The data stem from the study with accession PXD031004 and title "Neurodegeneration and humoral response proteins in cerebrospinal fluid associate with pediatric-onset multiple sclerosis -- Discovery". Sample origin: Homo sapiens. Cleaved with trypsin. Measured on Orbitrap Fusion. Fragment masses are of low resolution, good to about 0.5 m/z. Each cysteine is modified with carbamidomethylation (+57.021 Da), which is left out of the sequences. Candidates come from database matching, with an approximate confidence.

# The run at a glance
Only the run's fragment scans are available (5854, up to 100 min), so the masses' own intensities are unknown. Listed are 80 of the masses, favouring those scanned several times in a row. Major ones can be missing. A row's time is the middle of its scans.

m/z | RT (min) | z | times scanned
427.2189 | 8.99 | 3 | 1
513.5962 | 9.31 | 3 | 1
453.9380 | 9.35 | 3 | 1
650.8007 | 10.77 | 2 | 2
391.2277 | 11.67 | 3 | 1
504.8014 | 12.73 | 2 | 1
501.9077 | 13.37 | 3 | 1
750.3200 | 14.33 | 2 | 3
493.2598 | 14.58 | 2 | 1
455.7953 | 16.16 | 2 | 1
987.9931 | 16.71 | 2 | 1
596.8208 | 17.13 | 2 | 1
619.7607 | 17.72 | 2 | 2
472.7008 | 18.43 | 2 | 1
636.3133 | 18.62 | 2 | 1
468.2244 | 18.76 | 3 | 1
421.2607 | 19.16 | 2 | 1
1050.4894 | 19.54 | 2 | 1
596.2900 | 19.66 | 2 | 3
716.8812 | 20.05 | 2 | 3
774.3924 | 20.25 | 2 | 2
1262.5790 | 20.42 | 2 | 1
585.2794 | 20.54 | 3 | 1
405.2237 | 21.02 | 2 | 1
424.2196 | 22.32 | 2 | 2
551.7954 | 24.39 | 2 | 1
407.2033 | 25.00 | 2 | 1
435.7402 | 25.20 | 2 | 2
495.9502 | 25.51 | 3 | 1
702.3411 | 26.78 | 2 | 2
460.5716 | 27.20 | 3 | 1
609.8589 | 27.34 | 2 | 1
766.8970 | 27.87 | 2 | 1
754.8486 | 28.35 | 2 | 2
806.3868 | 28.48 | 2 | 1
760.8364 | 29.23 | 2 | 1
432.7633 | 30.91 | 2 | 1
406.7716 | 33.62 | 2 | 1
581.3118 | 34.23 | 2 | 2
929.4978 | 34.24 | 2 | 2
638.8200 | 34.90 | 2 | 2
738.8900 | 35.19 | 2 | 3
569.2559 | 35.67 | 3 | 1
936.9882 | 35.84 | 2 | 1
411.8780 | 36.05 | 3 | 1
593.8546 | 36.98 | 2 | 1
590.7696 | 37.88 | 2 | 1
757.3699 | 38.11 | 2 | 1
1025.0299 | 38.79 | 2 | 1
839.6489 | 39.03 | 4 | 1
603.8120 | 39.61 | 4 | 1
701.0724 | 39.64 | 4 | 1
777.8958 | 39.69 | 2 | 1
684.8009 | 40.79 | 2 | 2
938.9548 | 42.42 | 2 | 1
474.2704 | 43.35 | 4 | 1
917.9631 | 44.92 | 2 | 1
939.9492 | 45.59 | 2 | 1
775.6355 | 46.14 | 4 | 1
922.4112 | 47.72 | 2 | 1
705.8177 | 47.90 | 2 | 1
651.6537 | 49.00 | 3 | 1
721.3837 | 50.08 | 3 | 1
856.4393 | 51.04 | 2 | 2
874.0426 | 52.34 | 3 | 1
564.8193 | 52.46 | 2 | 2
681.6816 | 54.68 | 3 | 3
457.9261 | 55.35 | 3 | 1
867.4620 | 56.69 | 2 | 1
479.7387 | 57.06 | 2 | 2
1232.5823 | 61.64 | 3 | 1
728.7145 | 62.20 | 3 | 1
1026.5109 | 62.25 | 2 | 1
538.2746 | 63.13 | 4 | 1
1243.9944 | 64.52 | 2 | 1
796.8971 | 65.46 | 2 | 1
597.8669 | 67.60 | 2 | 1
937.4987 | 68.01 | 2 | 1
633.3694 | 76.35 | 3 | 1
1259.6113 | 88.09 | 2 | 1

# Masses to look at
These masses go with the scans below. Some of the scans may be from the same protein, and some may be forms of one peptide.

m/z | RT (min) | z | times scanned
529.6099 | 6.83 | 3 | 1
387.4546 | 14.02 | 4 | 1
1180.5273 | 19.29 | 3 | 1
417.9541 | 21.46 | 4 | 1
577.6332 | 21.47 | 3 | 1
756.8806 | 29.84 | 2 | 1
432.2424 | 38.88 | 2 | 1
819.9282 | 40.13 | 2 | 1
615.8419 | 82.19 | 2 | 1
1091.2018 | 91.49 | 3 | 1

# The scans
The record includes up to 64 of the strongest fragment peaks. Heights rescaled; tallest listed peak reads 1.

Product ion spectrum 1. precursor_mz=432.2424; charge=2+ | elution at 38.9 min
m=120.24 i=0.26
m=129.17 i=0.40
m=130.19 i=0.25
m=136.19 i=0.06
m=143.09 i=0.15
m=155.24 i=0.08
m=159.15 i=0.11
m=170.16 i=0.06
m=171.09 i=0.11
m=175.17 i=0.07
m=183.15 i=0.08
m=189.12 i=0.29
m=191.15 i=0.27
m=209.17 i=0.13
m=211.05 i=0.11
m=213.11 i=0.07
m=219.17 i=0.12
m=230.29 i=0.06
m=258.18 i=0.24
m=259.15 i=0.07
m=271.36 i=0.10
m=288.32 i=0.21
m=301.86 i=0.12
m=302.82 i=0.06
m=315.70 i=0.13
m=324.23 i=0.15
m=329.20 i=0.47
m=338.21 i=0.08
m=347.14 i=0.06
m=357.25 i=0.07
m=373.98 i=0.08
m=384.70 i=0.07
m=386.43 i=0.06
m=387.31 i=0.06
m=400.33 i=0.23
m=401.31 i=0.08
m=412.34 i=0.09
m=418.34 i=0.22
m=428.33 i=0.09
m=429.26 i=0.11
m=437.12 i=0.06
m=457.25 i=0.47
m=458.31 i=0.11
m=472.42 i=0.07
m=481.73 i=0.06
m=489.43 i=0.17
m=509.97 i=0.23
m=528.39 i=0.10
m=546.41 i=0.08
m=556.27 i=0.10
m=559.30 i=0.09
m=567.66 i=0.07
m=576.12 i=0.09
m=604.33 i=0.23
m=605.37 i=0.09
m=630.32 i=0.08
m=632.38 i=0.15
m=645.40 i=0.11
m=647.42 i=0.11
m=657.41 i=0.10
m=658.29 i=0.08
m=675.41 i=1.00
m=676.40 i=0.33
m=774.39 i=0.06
Likeliest peptide: AFKAWAVA (98%)
Peak identities:
y2 189.12
y6 645.40
b2 219.17
b3 347.14
b4 418.34
b5 604.33
b6 675.41
b7 774.39
y2-H2O 171.09
b3-H2O 329.20
b4-H2O 400.33
b6-H2O 657.41
a2 191.15
a6 647.42
F immonium 120.24
W immonium 159.15
b5 M+1 605.37
b6 M+1 676.40

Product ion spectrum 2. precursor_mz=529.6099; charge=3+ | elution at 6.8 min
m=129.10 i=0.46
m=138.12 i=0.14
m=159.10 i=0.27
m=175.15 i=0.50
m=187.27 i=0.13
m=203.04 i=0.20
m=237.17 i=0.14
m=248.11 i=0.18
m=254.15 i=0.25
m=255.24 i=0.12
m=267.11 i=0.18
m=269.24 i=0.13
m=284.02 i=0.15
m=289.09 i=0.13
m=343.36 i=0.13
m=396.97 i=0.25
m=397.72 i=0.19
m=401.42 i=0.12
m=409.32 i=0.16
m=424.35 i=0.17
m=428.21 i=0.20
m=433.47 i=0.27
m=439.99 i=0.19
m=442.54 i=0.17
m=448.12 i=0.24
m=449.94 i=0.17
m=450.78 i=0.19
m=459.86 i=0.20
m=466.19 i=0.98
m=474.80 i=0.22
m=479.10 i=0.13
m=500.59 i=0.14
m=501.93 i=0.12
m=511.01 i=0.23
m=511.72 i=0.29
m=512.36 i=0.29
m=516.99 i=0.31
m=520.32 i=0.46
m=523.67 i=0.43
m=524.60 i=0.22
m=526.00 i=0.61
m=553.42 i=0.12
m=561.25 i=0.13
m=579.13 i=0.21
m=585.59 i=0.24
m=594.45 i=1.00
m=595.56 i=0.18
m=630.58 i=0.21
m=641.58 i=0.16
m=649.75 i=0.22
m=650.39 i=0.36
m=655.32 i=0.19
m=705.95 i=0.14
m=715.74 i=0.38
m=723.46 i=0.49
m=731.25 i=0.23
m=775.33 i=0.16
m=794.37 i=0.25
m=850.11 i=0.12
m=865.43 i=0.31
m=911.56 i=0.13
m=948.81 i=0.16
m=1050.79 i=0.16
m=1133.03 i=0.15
Likeliest peptide: ASLQHGQAAEKGPHR (99%)
Peak identities:
y1 175.15
y3 409.32
y4 466.19
y6 723.46
y7 794.37
y8 865.43
y10²⁺ 526.00
b2 159.10
b5²⁺ 269.24
b11²⁺ 561.25
y10-H2O²⁺ 516.99
b3-H2O 254.15
b5-NH3 520.32
y5 or y11²⁺ 594.45
parent-H2O³⁺ 523.67

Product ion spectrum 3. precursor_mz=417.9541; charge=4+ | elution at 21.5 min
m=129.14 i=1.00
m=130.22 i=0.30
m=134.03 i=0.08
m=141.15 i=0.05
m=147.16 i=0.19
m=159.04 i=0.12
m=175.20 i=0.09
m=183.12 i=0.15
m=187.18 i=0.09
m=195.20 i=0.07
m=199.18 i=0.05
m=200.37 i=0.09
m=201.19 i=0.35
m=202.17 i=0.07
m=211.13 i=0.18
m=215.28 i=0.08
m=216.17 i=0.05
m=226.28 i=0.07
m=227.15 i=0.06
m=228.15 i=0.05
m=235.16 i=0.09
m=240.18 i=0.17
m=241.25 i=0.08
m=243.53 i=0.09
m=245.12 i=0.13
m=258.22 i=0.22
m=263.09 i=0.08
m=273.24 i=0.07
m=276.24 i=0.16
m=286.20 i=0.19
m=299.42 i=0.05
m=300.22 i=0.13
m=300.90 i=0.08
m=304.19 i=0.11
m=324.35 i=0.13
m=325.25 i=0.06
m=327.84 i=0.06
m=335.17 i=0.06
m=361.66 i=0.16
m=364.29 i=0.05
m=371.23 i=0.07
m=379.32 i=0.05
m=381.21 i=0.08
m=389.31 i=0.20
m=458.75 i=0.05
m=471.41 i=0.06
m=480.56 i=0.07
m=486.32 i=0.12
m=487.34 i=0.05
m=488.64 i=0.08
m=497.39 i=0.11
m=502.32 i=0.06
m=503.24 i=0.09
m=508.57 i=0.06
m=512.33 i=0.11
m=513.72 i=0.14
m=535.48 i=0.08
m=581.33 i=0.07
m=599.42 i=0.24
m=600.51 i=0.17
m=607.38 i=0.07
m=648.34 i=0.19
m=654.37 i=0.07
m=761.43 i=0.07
Likeliest peptide: EAGDSGPLTELEHWK (80%)
Peak identities:
y1 147.16
y4 599.42
y4²⁺ 300.22
b2 201.19
b3 258.22
b8²⁺ 364.29
y1-H2O 129.14
y4-H2O 581.33
b2-H2O 183.12
b3-H2O 240.18
W immonium 159.04

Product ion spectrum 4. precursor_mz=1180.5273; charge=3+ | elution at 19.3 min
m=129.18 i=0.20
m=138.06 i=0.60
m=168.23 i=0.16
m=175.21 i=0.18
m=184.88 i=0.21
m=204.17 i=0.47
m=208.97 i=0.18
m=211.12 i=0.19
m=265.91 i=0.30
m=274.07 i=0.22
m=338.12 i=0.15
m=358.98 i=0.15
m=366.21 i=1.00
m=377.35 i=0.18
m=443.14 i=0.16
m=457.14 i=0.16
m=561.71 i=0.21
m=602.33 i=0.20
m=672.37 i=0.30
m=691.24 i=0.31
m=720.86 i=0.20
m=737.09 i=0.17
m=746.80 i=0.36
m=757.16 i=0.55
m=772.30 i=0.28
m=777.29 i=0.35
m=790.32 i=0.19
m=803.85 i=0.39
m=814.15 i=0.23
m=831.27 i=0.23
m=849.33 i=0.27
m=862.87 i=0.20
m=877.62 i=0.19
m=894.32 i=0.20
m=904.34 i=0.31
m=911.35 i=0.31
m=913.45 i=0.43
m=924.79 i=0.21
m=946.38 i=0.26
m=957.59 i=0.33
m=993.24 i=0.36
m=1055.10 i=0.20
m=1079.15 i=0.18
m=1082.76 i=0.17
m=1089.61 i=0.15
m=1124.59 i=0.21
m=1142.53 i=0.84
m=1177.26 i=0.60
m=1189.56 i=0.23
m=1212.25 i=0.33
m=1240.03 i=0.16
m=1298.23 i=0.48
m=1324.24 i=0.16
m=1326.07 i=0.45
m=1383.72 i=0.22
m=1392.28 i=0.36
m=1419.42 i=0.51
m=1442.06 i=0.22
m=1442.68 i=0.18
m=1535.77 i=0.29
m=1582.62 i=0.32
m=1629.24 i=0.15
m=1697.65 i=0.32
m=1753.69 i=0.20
Likeliest peptide: DPADASEAHESSSRGEAGAPGEEDIQGPTKADTEK (90%)
Peak identities:
y3 377.35
y6 691.24
y9 946.38
y19²⁺ 957.59
y27²⁺ 1392.28
y30²⁺ 1535.77
y34³⁺ 1142.53
b8 757.16
b9 894.32
b14²⁺ 720.86
b16²⁺ 814.15
b17²⁺ 849.33
b18²⁺ 877.62
b19²⁺ 913.45
b23³⁺ 746.80
b24²⁺ 1177.26
b27²⁺ 1326.07
b30³⁺ 993.24
b32²⁺ 1582.62
b3-H2O 265.91
b19-H2O²⁺ 904.34
a2 184.88
b22²⁺ or b32³⁺ 1055.10
b17 or b34²⁺ 1697.65

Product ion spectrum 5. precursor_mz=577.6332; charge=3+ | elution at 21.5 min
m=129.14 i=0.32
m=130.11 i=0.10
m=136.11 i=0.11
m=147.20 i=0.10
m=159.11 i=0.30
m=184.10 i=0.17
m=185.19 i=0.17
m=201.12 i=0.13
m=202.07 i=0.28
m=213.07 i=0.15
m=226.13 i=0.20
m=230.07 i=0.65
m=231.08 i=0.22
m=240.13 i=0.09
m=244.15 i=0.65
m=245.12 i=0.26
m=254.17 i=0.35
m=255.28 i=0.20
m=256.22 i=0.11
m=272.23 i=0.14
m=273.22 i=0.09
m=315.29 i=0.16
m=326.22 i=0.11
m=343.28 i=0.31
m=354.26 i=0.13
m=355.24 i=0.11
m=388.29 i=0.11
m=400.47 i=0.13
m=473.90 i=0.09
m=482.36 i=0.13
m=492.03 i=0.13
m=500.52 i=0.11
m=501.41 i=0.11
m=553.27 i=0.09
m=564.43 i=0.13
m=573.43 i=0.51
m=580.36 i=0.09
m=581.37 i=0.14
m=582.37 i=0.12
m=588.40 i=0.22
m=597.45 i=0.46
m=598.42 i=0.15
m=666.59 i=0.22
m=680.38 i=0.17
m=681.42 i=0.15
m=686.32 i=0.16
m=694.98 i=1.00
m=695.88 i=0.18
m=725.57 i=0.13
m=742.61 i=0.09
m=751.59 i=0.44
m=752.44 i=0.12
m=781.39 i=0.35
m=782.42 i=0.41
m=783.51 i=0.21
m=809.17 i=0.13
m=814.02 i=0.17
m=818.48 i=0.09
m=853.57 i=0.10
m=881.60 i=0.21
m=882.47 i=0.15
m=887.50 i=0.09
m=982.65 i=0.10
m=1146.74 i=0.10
Likeliest peptide: NDLGWYQ(+0.98)QKPGKAPK (90%); or NDLGWYQQ(+0.98)KPGKAPK (5%)
Peak identities, assuming the first:
y1 147.20
y2 244.15
y3 315.29
y5 500.52
y6 597.45
y7 725.57
y8 853.57
y9 982.65
y9²⁺ 492.03
y10²⁺ 573.43
y11²⁺ 666.59
y12²⁺ 694.98
y13²⁺ 751.59
y14²⁺ 809.17
b2 230.07
b3 343.28
y1-H2O 129.14
y2-H2O 226.13
y5-H2O 482.36
y6-NH3 580.36
b2-NH3 213.07
b3-NH3 326.22
a2 202.07
Y immonium 136.11
W immonium 159.11
y6 M+1 598.42

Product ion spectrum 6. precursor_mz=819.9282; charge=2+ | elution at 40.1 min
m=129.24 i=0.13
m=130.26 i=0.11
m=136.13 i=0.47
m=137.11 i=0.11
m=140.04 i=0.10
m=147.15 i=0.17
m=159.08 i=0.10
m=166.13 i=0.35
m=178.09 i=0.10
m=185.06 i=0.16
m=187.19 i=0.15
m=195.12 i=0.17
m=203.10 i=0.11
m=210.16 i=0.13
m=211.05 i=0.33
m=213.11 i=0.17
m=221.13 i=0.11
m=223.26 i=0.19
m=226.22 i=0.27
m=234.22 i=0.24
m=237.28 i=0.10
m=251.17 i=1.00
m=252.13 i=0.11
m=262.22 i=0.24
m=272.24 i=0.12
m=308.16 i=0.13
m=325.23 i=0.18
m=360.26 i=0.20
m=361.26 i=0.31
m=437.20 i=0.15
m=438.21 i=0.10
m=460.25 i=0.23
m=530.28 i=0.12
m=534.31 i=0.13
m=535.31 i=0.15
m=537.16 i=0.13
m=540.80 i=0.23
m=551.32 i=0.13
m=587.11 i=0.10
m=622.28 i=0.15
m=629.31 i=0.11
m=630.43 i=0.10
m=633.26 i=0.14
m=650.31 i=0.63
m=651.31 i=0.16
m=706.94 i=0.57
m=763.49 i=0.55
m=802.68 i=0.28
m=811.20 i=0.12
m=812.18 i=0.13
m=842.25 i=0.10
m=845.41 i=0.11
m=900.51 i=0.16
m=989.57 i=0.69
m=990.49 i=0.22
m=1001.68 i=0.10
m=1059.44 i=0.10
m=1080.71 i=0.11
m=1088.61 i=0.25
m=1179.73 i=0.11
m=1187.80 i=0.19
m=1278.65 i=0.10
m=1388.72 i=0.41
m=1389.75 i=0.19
Likeliest peptide: IHGQ(+0.98)NVPFDAVVVDK (95%)
Peak identities:
y1 147.15
y2 262.22
y3 361.26
y4 460.25
y6 630.43
y9 989.57
y10 1088.61
y13 1388.72
y14²⁺ 763.49
b2 251.17
b3 308.16
b4 437.20
b5 551.32
b6 650.31
b10²⁺ 540.80
b11 1179.73
b12 1278.65
b5-NH3 534.31
b6-NH3 633.26
a2 223.26
a6 622.28
parent-H2O²⁺ 811.20
b6 M+1 651.31
y9 M+1 990.49
y13 M+1 1389.75

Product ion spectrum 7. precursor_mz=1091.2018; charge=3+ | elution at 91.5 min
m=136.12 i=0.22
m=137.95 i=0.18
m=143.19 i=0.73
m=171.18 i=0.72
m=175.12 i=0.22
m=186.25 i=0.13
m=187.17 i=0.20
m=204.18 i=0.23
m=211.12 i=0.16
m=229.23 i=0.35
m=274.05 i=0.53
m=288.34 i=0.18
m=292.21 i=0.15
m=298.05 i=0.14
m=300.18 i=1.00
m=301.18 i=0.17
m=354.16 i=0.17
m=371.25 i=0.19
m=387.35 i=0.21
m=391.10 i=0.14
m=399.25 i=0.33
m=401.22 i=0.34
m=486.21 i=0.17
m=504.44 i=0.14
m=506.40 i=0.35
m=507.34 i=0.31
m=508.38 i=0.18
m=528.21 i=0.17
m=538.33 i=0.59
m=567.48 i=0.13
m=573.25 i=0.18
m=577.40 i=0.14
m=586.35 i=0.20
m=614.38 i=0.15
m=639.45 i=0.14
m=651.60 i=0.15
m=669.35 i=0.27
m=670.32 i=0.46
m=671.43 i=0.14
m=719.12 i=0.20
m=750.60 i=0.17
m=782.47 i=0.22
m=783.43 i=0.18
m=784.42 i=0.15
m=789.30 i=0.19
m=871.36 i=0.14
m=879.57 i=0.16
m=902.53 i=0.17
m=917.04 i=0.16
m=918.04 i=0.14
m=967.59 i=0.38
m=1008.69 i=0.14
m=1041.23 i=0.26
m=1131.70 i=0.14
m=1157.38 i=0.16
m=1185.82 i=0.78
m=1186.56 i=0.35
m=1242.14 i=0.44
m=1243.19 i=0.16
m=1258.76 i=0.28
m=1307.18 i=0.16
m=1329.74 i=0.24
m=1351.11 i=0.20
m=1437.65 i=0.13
Likeliest peptide: GIEVSSSELGMTFTGVDTMASYEEVLHLLR (99%)
Peak identities:
y1 175.12
y2 288.34
y3 401.22
y4 538.33
y5 651.60
y6 750.60
y7 879.57
y8 1008.69
y9²⁺ 586.35
y10 1258.76
y11 1329.74
y16²⁺ 917.04
y17²⁺ 967.59
y18²⁺ 1041.23
y20²⁺ 1157.38
y21²⁺ 1185.82
y22²⁺ 1242.14
y26²⁺ 1437.65
b2 171.18
b3 300.18
b4 399.25
b5 486.21
b6 573.25
b8 789.30
b9 902.53
a2 143.19
a4 371.25
Y immonium 136.12

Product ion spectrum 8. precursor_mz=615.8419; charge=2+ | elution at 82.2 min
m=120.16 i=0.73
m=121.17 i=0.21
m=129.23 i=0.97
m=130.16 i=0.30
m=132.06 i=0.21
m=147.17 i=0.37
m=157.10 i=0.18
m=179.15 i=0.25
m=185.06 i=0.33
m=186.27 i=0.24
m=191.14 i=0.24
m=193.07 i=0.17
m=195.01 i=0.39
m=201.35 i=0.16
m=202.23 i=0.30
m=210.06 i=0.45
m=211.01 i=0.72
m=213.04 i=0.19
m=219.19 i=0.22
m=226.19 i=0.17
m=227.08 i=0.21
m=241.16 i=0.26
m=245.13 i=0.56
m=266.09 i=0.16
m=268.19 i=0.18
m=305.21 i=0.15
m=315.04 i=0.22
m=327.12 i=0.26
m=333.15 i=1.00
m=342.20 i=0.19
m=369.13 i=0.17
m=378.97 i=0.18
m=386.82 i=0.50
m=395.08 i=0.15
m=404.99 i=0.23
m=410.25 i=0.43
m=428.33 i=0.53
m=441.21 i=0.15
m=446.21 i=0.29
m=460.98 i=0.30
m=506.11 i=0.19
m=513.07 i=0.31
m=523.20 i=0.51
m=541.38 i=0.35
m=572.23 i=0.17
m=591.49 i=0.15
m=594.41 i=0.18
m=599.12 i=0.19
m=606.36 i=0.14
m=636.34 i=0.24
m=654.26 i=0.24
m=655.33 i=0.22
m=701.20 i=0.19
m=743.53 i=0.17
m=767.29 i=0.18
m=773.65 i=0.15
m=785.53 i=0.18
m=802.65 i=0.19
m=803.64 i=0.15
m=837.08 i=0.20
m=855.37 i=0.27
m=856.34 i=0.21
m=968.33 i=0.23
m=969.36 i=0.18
Likeliest peptide: NSMIPSAATLII (99%)
Peak identities:
y1 132.06
y2 245.13
y8 785.53
b2 202.23
b3 333.15
b4 446.21
b7 701.20
b2-NH3 185.06
b3-H2O 315.04
b4-H2O 428.33
b9-H2O 855.37
a3 305.21

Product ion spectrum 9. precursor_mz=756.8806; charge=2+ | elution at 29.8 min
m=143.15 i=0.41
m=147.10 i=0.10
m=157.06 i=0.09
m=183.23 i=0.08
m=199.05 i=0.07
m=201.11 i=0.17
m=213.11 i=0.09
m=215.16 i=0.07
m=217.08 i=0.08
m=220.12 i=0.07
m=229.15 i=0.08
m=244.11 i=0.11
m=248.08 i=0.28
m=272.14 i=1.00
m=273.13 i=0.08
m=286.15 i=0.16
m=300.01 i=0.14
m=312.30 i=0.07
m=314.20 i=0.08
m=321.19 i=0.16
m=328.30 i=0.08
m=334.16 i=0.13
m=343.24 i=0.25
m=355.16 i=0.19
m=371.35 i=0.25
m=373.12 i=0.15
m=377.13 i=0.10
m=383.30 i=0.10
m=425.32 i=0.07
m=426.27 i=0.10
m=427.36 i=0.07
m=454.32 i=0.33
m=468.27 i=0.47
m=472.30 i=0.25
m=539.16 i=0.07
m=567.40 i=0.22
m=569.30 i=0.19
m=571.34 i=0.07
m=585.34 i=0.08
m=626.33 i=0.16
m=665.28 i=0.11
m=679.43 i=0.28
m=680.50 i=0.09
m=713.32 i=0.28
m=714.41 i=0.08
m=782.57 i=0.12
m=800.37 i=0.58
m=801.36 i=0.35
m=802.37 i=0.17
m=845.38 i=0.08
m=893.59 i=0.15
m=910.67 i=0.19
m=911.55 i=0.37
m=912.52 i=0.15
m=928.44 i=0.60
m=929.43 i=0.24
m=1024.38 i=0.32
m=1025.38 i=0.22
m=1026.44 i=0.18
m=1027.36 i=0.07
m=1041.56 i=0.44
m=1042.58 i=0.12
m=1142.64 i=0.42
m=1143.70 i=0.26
Likeliest peptide: AAQ(+0.98)VTIQSSGTFSSK (99%)
Peak identities:
y1 147.10
y3 321.19
y4 468.27
y5 569.30
y6 626.33
y7 713.32
y8 800.37
y9 928.44
y10 1041.56
y11 1142.64
b2 143.15
b3 272.14
b4 371.35
b5 472.30
b6 585.34
y2-NH3 217.08
b5-H2O 454.32
b6-H2O 567.40
a3 244.11
a4 343.24
y7 M+1 714.41
y8 M+1 801.36
y9 M+1 929.43
y10 M+1 1042.58
y11 M+1 1143.70

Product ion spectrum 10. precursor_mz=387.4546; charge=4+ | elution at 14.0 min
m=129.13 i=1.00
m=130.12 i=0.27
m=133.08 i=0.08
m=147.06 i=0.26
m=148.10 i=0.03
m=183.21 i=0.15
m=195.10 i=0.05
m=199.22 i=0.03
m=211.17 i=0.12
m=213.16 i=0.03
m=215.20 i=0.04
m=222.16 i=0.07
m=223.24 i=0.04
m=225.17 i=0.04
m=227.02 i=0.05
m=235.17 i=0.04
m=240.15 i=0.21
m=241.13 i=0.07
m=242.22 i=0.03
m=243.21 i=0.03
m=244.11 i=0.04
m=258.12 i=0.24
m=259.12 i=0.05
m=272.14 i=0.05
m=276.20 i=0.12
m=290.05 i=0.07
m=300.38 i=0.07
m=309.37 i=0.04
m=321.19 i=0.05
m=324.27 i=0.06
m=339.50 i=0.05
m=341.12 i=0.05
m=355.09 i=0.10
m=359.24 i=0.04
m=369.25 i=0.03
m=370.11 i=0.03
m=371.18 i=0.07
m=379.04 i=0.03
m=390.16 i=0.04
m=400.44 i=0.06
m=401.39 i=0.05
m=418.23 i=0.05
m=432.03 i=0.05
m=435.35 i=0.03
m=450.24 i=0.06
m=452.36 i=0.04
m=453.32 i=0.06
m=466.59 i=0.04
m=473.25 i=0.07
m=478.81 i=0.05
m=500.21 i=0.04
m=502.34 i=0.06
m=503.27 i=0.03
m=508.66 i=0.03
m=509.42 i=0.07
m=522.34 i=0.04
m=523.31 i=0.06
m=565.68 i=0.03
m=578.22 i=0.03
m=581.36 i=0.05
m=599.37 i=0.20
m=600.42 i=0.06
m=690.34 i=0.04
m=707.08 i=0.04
Likeliest peptide: LKECCEKPLLEK (90%)
Peak identities:
y1 147.06
y2 276.20
y4 502.34
y5 599.37
y1-H2O 129.13
y2-H2O 258.12
y5-H2O 581.36
b2-NH3 225.17
y5 M+1 600.42

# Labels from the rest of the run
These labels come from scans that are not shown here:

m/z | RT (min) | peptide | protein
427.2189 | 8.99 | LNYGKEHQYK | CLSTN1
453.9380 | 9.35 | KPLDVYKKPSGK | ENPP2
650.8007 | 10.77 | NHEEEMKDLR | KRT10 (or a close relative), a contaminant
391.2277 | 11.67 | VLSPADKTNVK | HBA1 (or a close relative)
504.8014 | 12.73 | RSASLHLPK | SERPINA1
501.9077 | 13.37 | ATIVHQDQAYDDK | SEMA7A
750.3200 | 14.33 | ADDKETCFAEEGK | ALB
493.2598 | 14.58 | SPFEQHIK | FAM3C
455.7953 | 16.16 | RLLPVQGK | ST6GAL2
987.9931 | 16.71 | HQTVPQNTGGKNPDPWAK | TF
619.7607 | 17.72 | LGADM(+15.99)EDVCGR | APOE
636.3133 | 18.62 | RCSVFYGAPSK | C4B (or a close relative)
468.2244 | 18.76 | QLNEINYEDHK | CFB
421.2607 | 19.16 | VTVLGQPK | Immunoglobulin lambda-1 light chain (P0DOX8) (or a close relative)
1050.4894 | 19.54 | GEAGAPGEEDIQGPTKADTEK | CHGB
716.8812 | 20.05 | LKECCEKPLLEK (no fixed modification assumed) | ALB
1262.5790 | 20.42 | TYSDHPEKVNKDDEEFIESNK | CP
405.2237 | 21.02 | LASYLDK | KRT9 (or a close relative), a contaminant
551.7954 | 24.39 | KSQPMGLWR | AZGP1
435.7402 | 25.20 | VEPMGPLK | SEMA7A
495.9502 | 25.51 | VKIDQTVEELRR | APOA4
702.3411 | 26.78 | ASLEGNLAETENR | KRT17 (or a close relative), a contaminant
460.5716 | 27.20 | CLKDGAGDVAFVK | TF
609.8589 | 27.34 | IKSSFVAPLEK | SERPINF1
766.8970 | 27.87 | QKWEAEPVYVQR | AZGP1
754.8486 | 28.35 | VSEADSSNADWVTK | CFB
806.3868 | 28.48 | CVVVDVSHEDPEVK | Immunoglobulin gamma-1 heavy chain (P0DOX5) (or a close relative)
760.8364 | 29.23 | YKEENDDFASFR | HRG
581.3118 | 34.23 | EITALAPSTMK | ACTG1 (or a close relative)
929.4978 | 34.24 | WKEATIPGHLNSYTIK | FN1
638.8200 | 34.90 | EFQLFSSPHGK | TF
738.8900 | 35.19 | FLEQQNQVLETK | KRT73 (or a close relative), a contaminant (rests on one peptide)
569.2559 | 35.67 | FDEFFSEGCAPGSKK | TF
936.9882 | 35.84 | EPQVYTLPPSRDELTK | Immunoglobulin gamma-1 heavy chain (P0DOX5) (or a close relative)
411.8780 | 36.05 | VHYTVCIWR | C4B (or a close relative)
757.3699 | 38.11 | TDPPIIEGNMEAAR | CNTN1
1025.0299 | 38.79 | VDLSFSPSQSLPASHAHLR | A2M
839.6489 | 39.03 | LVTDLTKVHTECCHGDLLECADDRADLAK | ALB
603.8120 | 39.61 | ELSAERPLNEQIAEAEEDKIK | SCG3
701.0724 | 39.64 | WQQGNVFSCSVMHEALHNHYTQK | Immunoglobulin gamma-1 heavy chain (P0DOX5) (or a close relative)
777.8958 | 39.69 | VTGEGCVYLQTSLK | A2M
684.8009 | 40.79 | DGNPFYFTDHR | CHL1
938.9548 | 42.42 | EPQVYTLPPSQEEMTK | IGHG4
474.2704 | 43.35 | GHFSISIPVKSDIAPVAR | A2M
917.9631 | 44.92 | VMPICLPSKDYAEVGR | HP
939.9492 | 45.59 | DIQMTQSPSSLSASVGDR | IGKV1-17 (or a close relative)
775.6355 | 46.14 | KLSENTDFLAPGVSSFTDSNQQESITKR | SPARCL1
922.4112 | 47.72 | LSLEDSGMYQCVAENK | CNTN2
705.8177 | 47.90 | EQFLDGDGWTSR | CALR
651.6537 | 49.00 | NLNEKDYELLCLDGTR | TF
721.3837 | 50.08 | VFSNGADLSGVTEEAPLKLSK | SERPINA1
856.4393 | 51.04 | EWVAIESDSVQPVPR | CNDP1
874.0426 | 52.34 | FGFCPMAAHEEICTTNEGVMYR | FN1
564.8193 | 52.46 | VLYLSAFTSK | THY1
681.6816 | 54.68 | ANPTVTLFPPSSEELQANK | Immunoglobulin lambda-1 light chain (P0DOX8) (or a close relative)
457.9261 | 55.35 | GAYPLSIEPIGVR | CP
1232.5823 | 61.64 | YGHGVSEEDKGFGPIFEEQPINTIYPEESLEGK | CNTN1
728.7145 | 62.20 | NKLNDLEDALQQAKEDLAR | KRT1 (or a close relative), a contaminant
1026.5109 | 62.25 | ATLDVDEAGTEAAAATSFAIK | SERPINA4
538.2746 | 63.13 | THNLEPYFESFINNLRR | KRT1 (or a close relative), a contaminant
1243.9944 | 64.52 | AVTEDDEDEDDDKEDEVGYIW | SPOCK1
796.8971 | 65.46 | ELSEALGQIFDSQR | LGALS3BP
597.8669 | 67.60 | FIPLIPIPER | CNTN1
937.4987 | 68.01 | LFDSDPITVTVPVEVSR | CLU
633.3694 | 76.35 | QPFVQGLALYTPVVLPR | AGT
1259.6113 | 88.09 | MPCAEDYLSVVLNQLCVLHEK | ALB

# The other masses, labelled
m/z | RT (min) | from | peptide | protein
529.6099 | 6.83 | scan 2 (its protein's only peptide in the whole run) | ASLQHGQAAEKGPHR | GASK1B (rests on one peptide)
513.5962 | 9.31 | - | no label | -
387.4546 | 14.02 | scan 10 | LKECCEKPLLEK | ALB
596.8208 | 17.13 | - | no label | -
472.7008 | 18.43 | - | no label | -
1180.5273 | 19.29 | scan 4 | DPADASEAHESSSRGEAGAPGEEDIQGPTKADTEK | CHGB
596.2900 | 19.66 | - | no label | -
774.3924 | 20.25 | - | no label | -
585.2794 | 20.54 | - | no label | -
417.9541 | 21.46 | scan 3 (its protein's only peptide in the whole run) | EAGDSGPLTELEHWK (uncertain) | DNAH8, if the peptide is right (rests on one peptide)
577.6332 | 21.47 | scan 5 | NDLGWYQ(+0.98)QKPGKAPK (site uncertain) | IGKV1-17 (or a close relative)
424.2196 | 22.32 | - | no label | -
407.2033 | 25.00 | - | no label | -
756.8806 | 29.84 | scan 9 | AAQ(+0.98)VTIQSSGTFSSK | A2M
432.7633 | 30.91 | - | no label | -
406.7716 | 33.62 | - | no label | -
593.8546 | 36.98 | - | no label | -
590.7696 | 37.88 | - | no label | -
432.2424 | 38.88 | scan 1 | AFKAWAVA | ALB
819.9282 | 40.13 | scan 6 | IHGQ(+0.98)NVPFDAVVVDK | CLSTN1
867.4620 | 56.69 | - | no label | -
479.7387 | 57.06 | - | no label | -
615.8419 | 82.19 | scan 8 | NSMIPSAATLII | CLSTN3
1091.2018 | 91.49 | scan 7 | GIEVSSSELGMTFTGVDTMASYEEVLHLLR | CLSTN1

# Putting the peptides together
- Scans 1 and 10: 2 peptides of Albumin (ALB, P02768). These scans cover residues 234-241 and 299-310 of its 609 residues.
- Scans 6 and 7: 2 peptides of Calsyntenin-1 (CLSTN1, O94985). These scans cover residues 89-103 and 747-776 of its 981 residues.